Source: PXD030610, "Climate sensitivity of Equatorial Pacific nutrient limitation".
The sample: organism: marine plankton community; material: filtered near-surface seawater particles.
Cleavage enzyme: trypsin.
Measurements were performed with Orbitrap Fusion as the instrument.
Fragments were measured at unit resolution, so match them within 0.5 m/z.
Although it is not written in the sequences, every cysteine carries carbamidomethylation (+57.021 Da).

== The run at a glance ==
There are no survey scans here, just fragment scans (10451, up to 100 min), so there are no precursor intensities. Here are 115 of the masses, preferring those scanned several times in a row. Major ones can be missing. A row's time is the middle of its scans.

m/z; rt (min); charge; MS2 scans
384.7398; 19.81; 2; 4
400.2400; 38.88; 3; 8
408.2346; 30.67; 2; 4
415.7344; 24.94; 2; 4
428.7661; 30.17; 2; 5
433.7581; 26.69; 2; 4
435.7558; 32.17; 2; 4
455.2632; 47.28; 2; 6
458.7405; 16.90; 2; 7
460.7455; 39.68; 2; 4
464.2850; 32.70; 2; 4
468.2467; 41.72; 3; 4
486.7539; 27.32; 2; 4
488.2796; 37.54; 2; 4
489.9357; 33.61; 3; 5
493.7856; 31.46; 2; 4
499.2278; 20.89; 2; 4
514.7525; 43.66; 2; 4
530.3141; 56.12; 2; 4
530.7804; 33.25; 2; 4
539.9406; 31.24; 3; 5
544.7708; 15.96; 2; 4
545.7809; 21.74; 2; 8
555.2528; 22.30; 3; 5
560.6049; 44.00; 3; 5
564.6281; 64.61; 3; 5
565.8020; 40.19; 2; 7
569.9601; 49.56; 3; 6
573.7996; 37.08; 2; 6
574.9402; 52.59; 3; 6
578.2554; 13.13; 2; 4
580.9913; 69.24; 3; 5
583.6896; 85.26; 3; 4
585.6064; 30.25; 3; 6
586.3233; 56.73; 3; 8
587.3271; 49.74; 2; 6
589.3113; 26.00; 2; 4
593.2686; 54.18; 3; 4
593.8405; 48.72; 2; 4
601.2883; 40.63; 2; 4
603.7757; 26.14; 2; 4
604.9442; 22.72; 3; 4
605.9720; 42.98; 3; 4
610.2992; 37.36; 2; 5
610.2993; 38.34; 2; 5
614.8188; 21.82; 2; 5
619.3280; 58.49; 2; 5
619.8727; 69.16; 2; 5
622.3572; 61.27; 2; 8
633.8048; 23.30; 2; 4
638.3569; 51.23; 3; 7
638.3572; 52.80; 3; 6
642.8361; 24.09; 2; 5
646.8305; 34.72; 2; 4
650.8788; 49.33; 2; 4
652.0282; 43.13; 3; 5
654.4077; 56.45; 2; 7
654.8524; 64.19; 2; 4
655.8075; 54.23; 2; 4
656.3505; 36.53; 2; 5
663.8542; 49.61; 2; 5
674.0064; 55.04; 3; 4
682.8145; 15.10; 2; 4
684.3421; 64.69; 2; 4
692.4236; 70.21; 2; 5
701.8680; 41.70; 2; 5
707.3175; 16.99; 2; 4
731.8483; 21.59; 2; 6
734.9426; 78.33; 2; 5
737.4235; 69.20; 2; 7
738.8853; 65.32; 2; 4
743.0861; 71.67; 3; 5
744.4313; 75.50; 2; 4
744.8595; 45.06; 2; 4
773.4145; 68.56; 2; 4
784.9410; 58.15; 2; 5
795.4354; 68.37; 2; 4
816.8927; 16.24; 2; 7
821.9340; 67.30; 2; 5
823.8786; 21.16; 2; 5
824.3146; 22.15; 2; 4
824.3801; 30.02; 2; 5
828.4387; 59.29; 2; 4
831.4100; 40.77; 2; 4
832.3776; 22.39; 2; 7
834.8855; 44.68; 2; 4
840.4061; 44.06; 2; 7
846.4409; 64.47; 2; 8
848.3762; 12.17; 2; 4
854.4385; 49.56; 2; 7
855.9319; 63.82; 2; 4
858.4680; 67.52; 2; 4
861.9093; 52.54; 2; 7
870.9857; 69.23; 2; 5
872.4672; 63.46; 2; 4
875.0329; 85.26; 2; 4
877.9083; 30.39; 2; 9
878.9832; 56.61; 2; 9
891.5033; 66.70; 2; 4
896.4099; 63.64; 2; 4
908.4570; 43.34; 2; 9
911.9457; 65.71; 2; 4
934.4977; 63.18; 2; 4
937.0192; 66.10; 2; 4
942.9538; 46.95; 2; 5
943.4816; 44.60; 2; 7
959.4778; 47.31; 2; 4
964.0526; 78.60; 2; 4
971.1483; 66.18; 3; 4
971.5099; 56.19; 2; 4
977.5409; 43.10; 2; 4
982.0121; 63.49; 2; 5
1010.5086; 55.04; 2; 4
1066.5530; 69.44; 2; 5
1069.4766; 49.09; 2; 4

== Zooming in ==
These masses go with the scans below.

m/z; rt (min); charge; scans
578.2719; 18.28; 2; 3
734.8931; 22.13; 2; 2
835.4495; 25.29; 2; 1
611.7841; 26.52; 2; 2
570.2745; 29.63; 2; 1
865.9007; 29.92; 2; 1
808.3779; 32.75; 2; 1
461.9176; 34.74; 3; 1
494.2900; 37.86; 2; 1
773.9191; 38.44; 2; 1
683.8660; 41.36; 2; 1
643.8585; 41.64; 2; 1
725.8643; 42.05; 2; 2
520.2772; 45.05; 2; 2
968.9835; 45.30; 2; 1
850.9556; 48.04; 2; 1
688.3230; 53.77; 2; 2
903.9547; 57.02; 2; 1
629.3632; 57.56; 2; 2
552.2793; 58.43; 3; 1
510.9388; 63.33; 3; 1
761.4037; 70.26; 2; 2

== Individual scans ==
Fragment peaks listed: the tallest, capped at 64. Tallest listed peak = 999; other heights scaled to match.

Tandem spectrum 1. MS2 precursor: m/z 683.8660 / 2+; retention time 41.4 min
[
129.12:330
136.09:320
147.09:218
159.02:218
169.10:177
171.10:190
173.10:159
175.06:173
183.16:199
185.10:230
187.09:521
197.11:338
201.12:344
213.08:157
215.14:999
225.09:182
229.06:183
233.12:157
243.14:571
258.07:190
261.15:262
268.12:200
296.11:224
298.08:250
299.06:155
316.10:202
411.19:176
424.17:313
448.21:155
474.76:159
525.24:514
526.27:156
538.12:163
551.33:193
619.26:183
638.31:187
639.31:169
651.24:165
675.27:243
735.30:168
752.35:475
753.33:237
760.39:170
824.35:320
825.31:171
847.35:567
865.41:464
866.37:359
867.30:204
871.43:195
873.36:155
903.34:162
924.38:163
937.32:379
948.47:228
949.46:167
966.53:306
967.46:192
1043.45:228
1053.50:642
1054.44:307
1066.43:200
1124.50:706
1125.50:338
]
Interpreted peaks: a2 215.14, y10 1124.50, y9 1053.50, b2 243.14, y4 525.24, y6 752.35, y7 865.41, y10 13C 1125.50, y1-H2O 129.12, imm(Y) 136.09, y3 424.17, y9 13C 1054.44, y8 966.53, y2 261.15, y6 13C 753.33, y8-H2O 948.47, b3-H2O 296.11, y1 147.09, y8 13C 967.46, y5 638.31, y11^2 619.26, b2-H2O 225.09, y6-NH3 735.30, y4 13C 526.27
Candidates:
1. ELASTLNLTYNK (firm)

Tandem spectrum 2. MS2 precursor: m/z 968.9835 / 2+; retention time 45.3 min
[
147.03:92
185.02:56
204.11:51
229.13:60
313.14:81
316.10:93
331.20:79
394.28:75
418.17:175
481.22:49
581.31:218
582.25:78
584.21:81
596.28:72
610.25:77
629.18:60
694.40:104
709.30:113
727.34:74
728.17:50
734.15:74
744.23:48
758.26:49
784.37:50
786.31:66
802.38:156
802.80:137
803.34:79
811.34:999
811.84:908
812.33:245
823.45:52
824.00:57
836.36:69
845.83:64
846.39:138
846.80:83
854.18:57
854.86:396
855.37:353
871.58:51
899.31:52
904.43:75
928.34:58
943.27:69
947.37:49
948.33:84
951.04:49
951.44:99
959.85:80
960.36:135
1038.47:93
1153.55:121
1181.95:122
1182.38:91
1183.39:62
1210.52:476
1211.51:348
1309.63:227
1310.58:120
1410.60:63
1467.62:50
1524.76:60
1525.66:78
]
Interpreted peaks: y16^2 811.34, y11 1210.52, y17^2 854.86, y11 13C 1211.51, y12 1309.63, y5 581.31, y4 418.17, y16-H2O^2 802.38, y10 1153.55, y12 13C 1310.58, b8-H2O 709.30, y6 694.40, y8 951.44, y9 1038.47, b3 316.10, y1 147.03, y3-H2O 313.14, precursor-H2O^2 959.85, y3 331.20, y5 13C 582.25, b7-H2O 610.25, b8 727.34, y17-H2O^2 845.83, y13 1410.60, y15 1524.76, b2 229.13, y7 823.45, b10 899.31, b9 784.37, y14 1467.62
Candidates:
1. IDSPGGTVGDSQEIYSAIK (firm)

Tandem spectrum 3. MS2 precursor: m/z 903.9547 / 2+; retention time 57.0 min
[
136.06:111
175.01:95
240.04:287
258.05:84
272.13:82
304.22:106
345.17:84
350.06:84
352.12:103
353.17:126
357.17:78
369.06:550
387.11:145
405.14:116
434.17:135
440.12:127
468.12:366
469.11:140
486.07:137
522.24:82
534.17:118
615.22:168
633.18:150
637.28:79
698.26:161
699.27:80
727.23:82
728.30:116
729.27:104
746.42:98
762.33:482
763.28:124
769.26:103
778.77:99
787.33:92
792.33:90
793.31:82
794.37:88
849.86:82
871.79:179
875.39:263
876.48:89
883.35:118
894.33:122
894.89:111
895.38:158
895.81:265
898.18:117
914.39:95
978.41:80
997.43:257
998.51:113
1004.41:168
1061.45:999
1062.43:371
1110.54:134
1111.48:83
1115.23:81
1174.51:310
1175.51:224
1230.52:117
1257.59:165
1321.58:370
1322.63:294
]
Interpreted peaks: y9 1061.45, b3-H2O 369.06, y6 762.33, y9 13C 1062.43, y11 1321.58, b4-H2O 468.12, y10 1174.51, y11 13C 1322.63, b2-H2O 240.04, y7 875.39, y10 13C 1175.51, y8 1004.41, b5-H2O 615.22, b5 633.18, b3 or y3-H2O 387.11, b4 486.07, y6 13C 763.28, y4-H2O 534.17, y3 405.14, b6-H2O 728.30, precursor-H2O^2 894.89, b6 746.42, b8-H2O 914.39, y1 175.01, y7 13C 876.48, b2 258.05
Candidates:
1. EQEVFIGELPLM(+15.99)TER (firm)

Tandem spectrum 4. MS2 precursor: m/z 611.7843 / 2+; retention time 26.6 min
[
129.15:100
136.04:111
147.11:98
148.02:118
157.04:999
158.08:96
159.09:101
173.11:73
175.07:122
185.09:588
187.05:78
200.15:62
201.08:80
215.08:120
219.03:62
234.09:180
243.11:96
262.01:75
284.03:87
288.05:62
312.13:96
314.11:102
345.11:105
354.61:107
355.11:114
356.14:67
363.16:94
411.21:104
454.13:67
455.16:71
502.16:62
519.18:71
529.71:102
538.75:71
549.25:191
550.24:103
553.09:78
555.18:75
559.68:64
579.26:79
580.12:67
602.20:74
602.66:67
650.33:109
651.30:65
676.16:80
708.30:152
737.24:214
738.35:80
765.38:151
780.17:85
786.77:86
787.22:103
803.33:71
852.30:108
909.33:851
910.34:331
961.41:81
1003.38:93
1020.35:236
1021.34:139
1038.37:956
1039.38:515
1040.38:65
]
Interpreted peaks: a2 157.04, y9 1038.37, y8 909.33, b2 185.09, y9 13C 1039.38, y8 13C 910.34, y9-H2O 1020.35, y6 737.24, y4 549.25, y2 234.09, y5 650.33, y7 852.30, y3-H2O 345.11, b3 314.11, imm(W) 159.09, y1 147.11, y3 363.16, a9 961.41, y6 13C 738.35, b6-H2O 555.18, y8^2 455.16, precursor-H2O^2 602.66
Candidates:
1. ALEGDSTWESK (firm)

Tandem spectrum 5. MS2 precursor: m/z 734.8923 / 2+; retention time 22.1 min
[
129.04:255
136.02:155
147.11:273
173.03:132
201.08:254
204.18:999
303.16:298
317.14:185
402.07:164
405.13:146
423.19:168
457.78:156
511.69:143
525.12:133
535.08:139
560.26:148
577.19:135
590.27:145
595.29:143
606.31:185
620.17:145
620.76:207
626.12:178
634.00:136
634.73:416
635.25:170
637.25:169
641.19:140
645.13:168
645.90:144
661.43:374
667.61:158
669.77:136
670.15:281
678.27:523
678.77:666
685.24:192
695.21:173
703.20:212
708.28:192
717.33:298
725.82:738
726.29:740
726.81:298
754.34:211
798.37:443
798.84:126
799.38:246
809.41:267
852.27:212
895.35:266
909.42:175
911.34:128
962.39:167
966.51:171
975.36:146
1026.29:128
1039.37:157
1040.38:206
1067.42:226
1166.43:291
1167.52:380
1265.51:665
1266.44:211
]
Interpreted peaks: y2 204.18, precursor-H2O^2 726.29, y14^2 678.77, b13 1265.51, y8 798.37, y13^2 634.73, y7 661.43, y3 303.16, b12 1166.43, y1 147.11, y1-H2O 129.04, b2 201.08, b11 1067.42, b13 13C 1266.44, y12^2 606.31, b9 909.42, b10 966.51, y4 or a5 402.07, y10 1039.37, y6 560.26, a2 173.03, y9 911.34
Candidates:
1. LSGGDQLHTGTVVGK (firm)

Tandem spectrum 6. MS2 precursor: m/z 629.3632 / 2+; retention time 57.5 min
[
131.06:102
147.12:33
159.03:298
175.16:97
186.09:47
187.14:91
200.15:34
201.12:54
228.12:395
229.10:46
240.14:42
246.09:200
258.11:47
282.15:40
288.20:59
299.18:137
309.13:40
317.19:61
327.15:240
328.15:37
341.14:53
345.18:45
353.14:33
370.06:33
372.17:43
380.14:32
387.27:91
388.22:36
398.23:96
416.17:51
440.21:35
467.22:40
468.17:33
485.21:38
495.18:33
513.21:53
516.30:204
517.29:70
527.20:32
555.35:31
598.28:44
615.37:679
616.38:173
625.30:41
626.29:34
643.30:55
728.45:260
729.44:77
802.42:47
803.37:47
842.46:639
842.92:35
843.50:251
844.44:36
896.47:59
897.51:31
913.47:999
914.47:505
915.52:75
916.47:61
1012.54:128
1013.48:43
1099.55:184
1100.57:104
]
Interpreted peaks: y8 913.47, y5 615.37, y7 842.46, y8 13C 914.47, b3-H2O 228.12, b2 159.03, y6 728.45, b4-H2O 327.15, y4 516.30, b3 246.09, y10 1099.55, y5 13C 616.38, y9 1012.54, y10 13C 1100.57, a2 131.06, y1 175.16, b5-H2O 398.23, y3 387.27, y6 13C 729.44, y4 13C 517.29, a4 317.19, y2 288.20, y8-NH3 896.47, b7 643.30, b6-NH3 513.21, b5 416.17, b4 345.18, y5-NH3 598.28, y9 13C 1013.48, b7-H2O 625.30, y8-NH3 13C 897.51
Candidates:
1. SASVANIVEVLR (firm)

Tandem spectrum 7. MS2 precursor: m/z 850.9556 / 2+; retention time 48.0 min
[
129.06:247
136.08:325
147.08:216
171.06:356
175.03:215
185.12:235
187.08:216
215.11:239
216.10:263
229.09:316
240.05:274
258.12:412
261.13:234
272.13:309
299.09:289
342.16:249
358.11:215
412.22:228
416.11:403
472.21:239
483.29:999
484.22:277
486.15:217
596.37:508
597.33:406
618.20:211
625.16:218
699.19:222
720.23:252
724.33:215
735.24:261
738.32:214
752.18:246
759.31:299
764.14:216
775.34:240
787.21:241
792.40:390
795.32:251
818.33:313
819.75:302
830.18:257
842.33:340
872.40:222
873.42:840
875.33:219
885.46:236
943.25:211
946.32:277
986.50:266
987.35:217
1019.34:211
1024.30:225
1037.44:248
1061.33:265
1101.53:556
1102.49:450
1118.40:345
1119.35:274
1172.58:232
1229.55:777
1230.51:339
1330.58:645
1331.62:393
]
Interpreted peaks: y4 483.29, y7 873.42, y11 1229.55, y12 1330.58, y9 1101.53, y5 596.37, y9 13C 1102.49, b3 258.12, y12 13C 1331.62, b2 171.06, precursor-H2O^2 842.33, y11 13C 1230.51, imm(Y) 136.08, y2 272.13, y6 759.31, y4 13C 484.22, b3-H2O 240.05, y8 986.50, b5 472.21, y10 1172.58, y1 175.03
Candidates:
1. VASLTGADINYLPNPR (firm)

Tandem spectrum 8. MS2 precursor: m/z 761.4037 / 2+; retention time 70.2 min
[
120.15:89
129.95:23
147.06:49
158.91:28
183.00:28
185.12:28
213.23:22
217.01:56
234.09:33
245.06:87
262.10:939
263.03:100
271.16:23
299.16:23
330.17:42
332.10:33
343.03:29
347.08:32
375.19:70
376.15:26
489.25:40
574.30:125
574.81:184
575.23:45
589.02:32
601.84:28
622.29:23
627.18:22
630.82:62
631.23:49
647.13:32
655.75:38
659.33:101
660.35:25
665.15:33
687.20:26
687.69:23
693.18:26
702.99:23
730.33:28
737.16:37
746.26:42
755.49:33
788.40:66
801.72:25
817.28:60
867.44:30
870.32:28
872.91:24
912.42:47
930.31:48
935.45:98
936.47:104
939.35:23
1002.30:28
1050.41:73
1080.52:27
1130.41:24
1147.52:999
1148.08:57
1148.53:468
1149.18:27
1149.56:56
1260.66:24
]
Interpreted peaks: y11 1147.52, b2 262.10, y11^2 574.30, y7 659.33, y9 935.45, b2-NH3 245.06, y10 1050.41, b3 375.19, y8 788.40, y12^2 630.82, y1 147.06, y7^2 330.17, y5 489.25, a2 234.09, a3 347.08, y7 13C 660.35, y12 1260.66, y1-NH3 129.95
Candidates:
1. FNIPDFEGLSALAK (firm)

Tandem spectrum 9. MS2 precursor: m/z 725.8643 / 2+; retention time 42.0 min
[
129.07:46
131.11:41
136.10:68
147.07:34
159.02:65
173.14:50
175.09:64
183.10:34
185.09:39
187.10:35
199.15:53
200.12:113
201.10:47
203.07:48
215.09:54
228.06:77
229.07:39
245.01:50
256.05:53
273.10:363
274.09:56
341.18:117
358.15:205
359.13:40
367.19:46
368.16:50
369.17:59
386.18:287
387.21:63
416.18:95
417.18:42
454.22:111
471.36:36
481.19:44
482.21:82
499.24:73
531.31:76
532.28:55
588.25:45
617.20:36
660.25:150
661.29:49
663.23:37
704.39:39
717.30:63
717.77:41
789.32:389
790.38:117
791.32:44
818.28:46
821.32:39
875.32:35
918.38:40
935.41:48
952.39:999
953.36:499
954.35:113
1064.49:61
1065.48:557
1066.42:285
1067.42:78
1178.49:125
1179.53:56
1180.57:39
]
Interpreted peaks: y7 952.39, y8 1065.48, y7 13C 953.36, y6 789.32, b3 273.10, b4 386.18, y8 13C 1066.42, a4 358.15, y5 660.25, y9 1178.49, y6 13C 790.38, y3 416.18, b5-NH3 482.21, y4 531.31, b5 499.24, imm(Y) 136.10, b2 159.02, y1 175.09, b4 13C 387.21, b4-NH3 369.17, y9 13C 1179.53, b3-NH3 256.05, a3 245.01, b4-H2O 368.16, y5 13C 661.29, y7-NH3 935.41, b7 791.32, b5-H2O 481.19, a2 131.11
Candidates:
1. SANLLYEEDLQR (firm)

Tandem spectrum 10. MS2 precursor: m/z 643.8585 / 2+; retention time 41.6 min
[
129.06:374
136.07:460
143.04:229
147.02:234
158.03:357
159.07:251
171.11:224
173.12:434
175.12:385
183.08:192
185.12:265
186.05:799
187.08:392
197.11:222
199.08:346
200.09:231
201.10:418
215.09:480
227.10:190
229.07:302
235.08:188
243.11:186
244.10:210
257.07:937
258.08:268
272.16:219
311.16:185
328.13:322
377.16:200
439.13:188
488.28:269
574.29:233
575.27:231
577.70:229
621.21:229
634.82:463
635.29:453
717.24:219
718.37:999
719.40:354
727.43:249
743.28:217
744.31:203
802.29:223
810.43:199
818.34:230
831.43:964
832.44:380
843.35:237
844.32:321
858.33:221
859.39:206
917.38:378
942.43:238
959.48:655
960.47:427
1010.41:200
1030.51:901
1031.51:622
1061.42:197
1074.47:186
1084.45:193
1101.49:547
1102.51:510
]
Interpreted peaks: y6 718.37, y7 831.43, b3 257.07, y9 1030.51, b2 186.05, y8 959.48, y9 13C 1031.51, y10 1101.49, precursor-H2O^2 634.82, y8 13C 960.47, y1 175.12, y7 13C 832.44, a2 158.03, y6 13C 719.40, b4 328.13, a3 229.07, y4 488.28, y8-NH3 942.43, b5-NH3 439.13, b4-NH3 311.16
Candidates:
1. NAAAQITETVIR (firm)

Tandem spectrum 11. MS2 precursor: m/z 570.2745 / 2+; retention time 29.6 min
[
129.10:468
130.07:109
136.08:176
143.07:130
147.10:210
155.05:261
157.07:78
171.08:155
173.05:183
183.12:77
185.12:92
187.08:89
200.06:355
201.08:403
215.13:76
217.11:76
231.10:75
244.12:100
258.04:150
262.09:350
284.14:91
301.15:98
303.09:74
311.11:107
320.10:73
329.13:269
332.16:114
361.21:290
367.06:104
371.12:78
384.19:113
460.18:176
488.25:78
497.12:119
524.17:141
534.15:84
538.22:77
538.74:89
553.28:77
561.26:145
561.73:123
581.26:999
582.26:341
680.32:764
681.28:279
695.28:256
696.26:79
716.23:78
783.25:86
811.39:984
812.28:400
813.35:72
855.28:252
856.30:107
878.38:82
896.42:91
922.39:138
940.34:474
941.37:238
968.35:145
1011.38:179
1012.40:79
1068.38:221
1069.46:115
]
Interpreted peaks: y5 581.26, y7 811.39, y6 680.32, y8 940.34, b2 or y1-H2O 129.10, y7 13C 812.28, b3 200.06, y2 262.09, y5 13C 582.26, y3 361.21, y6 13C 681.28, b4 329.13, y8 13C 941.37, y10 1068.38, y1 147.10, y9 1011.38, b5 460.18, imm(Y) 136.08, precursor-H2O^2 561.26, y4 524.17, y8-H2O 922.39, y10 13C 1069.46, b4-H2O 311.11, y2-H2O 244.12, a4 301.15, b9 878.38, y9 13C 1012.40, b3-NH3 183.12
Candidates:
1. AGAEMVGYVDK (firm)

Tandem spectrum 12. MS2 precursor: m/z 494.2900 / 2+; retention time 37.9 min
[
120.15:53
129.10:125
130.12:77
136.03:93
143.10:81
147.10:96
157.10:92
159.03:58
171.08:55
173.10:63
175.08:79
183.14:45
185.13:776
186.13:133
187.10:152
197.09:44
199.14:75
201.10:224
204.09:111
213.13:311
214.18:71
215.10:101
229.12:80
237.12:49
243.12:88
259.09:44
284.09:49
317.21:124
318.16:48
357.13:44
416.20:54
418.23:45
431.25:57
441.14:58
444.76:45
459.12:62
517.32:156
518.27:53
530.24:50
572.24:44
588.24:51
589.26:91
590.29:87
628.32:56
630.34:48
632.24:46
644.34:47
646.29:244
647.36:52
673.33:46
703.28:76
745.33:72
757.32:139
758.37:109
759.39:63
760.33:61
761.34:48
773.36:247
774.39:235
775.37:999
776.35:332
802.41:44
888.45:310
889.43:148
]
Interpreted peaks: none made
Candidates: unassigned

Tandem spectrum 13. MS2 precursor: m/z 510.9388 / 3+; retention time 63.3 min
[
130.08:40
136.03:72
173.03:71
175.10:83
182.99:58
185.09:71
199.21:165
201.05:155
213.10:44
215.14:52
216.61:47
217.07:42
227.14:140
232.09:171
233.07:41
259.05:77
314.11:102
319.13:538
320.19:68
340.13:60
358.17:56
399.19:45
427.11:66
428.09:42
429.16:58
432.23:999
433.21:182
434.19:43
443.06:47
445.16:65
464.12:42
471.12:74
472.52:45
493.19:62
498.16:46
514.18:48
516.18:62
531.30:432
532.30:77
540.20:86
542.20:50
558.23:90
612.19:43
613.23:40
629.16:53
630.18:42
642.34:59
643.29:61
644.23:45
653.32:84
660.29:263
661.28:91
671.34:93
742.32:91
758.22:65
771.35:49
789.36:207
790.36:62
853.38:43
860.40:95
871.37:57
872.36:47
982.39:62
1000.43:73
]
Interpreted peaks: y4 432.23, y3 319.13, y5 531.30, y6 660.29, y7 789.36, y4 13C 433.21, y2 232.09, a2 199.21, b2 227.14, y8 860.40, b6 671.34, b7 742.32, y6 13C 661.28, b5 558.23, b5-H2O 540.20, y1 175.10, y5 13C 532.30, b4 471.12, b9 1000.43, y7 13C 790.36, b9-H2O 982.39, y6-H2O 642.34, b8 871.37, y7-H2O 771.35, y4^2 216.61, b8-H2O 853.38
Candidates:
1. LLEDSLAEEVLSGR (firm)

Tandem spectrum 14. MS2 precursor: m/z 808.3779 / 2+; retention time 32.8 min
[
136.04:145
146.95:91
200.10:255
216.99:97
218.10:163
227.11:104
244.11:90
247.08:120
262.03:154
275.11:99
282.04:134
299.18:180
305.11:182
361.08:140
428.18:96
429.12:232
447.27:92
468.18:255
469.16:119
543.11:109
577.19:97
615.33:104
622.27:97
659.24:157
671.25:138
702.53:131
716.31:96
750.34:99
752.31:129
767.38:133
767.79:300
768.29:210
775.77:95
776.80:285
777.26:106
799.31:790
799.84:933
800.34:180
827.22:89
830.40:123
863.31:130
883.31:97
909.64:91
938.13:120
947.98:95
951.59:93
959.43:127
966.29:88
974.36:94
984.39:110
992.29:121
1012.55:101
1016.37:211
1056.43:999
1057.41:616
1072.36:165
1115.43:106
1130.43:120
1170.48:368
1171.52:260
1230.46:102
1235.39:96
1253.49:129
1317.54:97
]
Interpreted peaks: y9 1056.43, precursor-H2O^2 799.31, y9 13C 1057.41, y10 1170.48, y10 13C 1171.52, y4 468.18, b2 or y2-H2O 200.10, b4-NH3 429.12, b7-H2O 768.29, y3 305.11, b3 299.18, y2 218.10, y11^2 659.24, imm(Y) 136.04, b3-NH3 282.04, y8 959.43, y7 830.40, b10-H2O 1130.43, b9-NH3 984.39, b5-NH3 543.11, y5 615.33, b8-NH3 883.31, y11 1317.54, y6 716.31, b4-H2O 428.18, y1 146.95
Candidates:
1. QAVM(+15.99)NPENTFYSAK (firm)

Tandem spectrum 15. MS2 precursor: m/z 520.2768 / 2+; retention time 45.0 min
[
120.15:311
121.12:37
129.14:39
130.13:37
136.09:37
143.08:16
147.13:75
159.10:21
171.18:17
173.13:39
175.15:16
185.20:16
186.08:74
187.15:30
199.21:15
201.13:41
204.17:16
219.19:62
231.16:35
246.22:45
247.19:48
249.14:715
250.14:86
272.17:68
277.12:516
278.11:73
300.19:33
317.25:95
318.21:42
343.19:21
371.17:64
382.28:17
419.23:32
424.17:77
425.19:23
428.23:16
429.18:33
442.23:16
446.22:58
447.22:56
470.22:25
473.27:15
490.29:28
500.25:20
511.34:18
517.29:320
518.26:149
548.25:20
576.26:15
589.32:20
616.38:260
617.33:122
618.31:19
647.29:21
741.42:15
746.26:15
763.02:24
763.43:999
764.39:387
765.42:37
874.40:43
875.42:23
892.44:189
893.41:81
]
Interpreted peaks: y7 763.43, a2 249.14, b2 277.12, y7 13C 764.39, y5 517.29, y6 616.38, y8 892.44, y5 13C 518.26, y6 13C 617.33, y3 317.25, b3 424.17, y1 147.13, y4 446.22, y2 246.22, y8-H2O 874.40, y1-H2O 129.14, y4-NH3 429.18, b3 13C 425.19, y5-NH3 500.25, b5-H2O 576.26
Candidates:
1. FEFVAEAVK (firm)

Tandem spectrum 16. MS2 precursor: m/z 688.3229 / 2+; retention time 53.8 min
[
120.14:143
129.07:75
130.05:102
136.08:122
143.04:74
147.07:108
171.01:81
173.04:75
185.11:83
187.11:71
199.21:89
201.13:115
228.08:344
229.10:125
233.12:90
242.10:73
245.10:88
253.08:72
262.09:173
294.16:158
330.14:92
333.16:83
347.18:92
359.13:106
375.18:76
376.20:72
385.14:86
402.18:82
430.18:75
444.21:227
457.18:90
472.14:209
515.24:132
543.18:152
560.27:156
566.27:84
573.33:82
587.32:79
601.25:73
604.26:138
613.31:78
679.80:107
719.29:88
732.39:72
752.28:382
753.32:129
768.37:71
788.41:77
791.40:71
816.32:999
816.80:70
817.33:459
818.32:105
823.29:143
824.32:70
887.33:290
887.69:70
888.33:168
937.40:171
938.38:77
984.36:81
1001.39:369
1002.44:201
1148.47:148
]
Interpreted peaks: y6 816.32, y8 1001.39, b3 228.08, y7 887.33, y7^2 444.21, b5-NH3 472.14, y8 13C 1002.44, y2 294.16, b6 560.27, b6-NH3 543.18, y9 1148.47, imm(F) 120.14, y4 604.26, imm(Y) 136.08, y1 147.07, y1-NH3 130.05, a4 347.18, y3 457.18, y5 719.29, y8-NH3 984.36, y4-NH3 587.32, b4 375.18, y1-H2O 129.07
Candidates:
1. GGLFNAPDFYM(+15.99)K (firm)

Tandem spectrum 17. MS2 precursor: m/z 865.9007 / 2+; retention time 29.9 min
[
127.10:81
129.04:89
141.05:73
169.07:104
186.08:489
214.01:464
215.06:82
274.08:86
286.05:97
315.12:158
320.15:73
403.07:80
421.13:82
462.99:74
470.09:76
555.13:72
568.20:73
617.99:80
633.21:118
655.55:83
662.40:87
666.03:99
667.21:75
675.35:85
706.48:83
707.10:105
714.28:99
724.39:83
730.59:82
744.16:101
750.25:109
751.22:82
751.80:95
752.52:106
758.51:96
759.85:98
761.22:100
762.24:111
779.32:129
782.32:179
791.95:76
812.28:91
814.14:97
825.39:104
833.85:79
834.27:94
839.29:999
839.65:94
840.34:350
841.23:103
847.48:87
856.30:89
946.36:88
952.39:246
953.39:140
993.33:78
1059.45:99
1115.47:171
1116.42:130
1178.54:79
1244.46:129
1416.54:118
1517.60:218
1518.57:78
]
Interpreted peaks: y7 839.29, a2 186.08, b2 214.01, y8 952.39, y13 1517.60, y6 782.32, y9 1115.47, b3 315.12, y8 13C 953.39, y9 13C 1116.42, b7 779.32, y10 1244.46, y12 1416.54, b7-NH3 762.24, b7-H2O 761.22, y1-H2O 129.04, y3-H2O 421.13, y13 13C 1518.57, b5-NH3 470.09
Candidates:
1. NVTGDEYIGSQQYEK (firm)

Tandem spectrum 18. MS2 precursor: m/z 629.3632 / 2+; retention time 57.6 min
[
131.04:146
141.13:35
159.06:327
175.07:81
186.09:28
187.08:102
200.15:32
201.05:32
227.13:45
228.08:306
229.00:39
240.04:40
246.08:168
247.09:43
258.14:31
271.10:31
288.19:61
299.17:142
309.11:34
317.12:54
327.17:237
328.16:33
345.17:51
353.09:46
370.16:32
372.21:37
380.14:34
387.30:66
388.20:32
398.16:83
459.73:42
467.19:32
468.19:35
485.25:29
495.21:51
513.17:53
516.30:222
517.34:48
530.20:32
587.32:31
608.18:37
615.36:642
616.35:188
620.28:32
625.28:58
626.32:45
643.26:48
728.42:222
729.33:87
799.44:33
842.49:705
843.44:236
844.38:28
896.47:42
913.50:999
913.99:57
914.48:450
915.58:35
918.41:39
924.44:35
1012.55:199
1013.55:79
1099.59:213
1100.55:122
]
The same precursor as scan 6 and at about the same time. Recurring here: that scan's y3, y4, y5, y6, y7, y8, y9 and y10.
Interpreted peaks: y8 913.50, y7 842.49, y5 615.36, b2 159.06, b3-H2O 228.08, b4-H2O 327.17, y7 13C 843.44, y6 728.42, y4 516.30, y10 1099.59, y9 1012.55, y5 13C 616.35, b3 246.08, a2 131.04, y10 13C 1100.55, y6 13C 729.33, b5-H2O 398.16, y1 175.07, y9 13C 1013.55, y3 387.30, y2 288.19, b7-H2O 625.28, a4 317.12, b6-NH3 513.17, b4 345.17, y4 13C 517.34, b7 643.26, y8-NH3 896.47, b2-H2O 141.13, y3-NH3 370.16, b6 530.20, y2-NH3 271.10
Candidates:
1. SASVANIVEVLR (firm)

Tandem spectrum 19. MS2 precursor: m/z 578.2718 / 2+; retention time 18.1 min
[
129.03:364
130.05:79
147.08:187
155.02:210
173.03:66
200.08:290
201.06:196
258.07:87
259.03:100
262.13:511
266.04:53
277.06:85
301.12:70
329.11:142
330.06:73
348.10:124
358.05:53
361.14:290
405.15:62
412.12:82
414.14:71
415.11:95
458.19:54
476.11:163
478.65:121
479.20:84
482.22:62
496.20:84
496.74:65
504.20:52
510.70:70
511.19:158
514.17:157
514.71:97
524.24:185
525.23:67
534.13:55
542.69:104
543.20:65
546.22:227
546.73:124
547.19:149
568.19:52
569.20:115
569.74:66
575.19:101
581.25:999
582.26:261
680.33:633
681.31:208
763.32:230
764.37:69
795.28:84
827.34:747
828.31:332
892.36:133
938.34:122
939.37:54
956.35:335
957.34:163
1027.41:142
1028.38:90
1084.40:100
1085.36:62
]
Compared with scan 11, this peptide measures about 15.99 Da heavier. Recurring here: scan 11's b3, b4, y1, y2, y3, y4, y5 and y6. Shifted by that mass: that scan's b5 to 476.11, y7 to 827.34, y8 to 956.35, y9 to 1027.41, y10 to 1084.40.
Interpreted peaks: y5 581.25, y7 827.34, y6 680.33, y2 262.13, b2 129.03, y8 956.35, y7 13C 828.31, y3 361.14, b3 200.08, y5 13C 582.26, y6 13C 681.31, y1 147.08, y4 524.24, y8 13C 957.34, b5 476.11, y9^2 514.17, y9 1027.41, b4 329.11, y8^2 478.65, precursor-H2O^2 569.20, y10^2 542.69, b6 575.19, y10 1084.40, y9 13C 1028.38, b8 795.28, y7^2 414.14, a4 301.12, y4 13C 525.23, y7-H2O^2 405.15, y10 13C 1085.36, b5-H2O 458.19
Candidates:
1. AGAEM(+15.99)VGYVDK (firm)

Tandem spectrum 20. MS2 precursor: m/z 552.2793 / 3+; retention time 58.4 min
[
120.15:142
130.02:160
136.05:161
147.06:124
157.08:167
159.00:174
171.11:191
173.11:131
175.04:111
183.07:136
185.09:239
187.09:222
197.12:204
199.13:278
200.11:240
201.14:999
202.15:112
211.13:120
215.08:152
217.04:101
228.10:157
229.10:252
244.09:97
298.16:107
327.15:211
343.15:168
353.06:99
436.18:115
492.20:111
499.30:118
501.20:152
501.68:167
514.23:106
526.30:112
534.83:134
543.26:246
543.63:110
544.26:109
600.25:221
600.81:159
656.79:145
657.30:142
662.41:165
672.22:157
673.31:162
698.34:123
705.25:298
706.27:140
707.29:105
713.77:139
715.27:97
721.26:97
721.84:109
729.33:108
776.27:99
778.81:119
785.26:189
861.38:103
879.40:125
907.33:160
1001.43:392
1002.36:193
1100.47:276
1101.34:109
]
Interpreted peaks: a2 201.14, y8 1001.43, y9 1100.47, b2 229.10, y4 543.26, y10^2 600.25, y8 13C 1002.36, y6 785.26, b3 343.15, y8^2 501.68, y1-H2O or y2^2 157.08, y5 672.22, y11^2 656.79, y12^2 713.77, b2-H2O 211.13, b8^2 436.18, b9^2 or y8-H2O^2 492.20, y1 175.04, y9 13C 1101.34
Candidates:
1. DLNLVVSELEACHR (firm)

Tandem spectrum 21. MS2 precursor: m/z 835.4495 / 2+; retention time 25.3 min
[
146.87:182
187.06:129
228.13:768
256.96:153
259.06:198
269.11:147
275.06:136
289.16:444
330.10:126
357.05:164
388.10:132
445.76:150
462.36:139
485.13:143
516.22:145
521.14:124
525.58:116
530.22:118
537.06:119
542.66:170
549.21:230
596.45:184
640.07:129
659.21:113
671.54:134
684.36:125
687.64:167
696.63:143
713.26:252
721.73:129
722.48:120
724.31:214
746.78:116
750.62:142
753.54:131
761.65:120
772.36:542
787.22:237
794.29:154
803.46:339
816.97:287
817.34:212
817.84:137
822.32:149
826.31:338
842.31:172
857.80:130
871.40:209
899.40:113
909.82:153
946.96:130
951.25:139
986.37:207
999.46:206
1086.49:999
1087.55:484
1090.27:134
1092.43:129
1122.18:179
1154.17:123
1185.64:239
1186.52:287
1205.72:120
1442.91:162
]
Interpreted peaks: y10 1086.49, b2 228.13, y7 772.36, y10 13C 1087.55, y3 289.16, precursor-H2O^2 826.31, y11 1185.64, y8 871.40, y9 999.46, b3 357.05, y5 516.22, b4 485.13, y4 388.10, y13^2 721.73
Candidates:
1. VQEQVSQVQQQVAAK (firm)

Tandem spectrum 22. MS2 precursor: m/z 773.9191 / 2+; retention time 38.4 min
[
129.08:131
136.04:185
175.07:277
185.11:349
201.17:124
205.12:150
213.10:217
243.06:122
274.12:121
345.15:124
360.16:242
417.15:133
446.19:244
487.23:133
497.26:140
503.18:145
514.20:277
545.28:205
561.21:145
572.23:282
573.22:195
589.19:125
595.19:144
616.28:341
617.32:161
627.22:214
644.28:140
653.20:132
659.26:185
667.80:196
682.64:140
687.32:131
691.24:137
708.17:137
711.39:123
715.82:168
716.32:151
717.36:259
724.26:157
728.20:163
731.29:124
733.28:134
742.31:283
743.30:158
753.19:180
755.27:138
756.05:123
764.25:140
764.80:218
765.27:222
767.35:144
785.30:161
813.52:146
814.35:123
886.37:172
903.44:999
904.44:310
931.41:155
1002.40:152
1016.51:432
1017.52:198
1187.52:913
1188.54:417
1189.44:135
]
Interpreted peaks: y9 903.44, y12 1187.52, y10 1016.51, y12 13C 1188.54, a2 185.11, y6 616.28, y9 13C 904.44, y1 175.07, b5-NH3 514.20, y7 717.36, y4 446.19, b3 360.16, precursor-H2O^2 764.80, b2 213.10, b6-NH3 627.22, y5 545.28, y10 13C 1017.52, y13^2 667.80, y9-NH3 886.37, y6 13C 617.32, b9 931.41, b10 1002.40, a5 503.18, b6 644.28, b7-H2O 755.27, b4 417.15, y3 345.15, y2 274.12
Candidates:
1. VLM(+15.99)GNLEGTAVTAVR (firm)

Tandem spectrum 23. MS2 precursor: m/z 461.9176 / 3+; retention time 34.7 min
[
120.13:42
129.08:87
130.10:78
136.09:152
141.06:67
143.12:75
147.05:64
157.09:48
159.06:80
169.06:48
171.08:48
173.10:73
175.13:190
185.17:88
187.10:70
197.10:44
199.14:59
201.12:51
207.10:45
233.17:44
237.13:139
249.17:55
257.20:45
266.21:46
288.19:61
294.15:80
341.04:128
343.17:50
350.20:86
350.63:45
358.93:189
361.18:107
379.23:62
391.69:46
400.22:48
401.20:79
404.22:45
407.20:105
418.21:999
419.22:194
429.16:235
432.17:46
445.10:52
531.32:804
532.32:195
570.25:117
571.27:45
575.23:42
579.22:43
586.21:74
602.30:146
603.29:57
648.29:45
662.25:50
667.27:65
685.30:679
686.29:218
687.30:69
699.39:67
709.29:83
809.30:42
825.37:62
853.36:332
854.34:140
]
Interpreted peaks: y4 418.21, y5 531.32, b6 685.30, b8 853.36, y12^3 429.16, b6 13C 686.29, y5 13C 532.32, y4 13C 419.22, y1 175.13, imm(Y) 136.09, y6 602.30, b8 13C 854.34, b2 237.13, b5 570.25, y3 361.18, b4 407.20, y7^2 350.20, b3 294.15, y4-NH3 401.20, y7 699.39, b6-H2O 667.27, y6 13C 603.29, y4-H2O 400.22, y1-H2O 157.09, b7^2 391.69, b5 13C 571.27
Candidates:
1. VHGIYDPAIGSVR (firm)

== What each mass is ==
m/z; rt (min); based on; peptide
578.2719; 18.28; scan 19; AGAEM(+15.99)VGYVDK
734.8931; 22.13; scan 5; LSGGDQLHTGTVVGK
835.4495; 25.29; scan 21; VQEQVSQVQQQVAAK
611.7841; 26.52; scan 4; ALEGDSTWESK
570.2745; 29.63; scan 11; AGAEMVGYVDK
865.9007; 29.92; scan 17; NVTGDEYIGSQQYEK
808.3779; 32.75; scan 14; QAVM(+15.99)NPENTFYSAK
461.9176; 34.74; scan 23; VHGIYDPAIGSVR
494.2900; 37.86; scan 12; unknown
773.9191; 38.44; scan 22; VLM(+15.99)GNLEGTAVTAVR
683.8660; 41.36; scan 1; ELASTLNLTYNK
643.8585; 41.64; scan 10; NAAAQITETVIR
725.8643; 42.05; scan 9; SANLLYEEDLQR
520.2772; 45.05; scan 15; FEFVAEAVK
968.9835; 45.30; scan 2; IDSPGGTVGDSQEIYSAIK
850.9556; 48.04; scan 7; VASLTGADINYLPNPR
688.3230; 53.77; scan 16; GGLFNAPDFYM(+15.99)K
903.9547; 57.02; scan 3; EQEVFIGELPLM(+15.99)TER
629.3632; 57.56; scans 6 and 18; SASVANIVEVLR
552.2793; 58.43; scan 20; DLNLVVSELEACHR
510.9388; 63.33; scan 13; LLEDSLAEEVLSGR
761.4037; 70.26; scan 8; FNIPDFEGLSALAK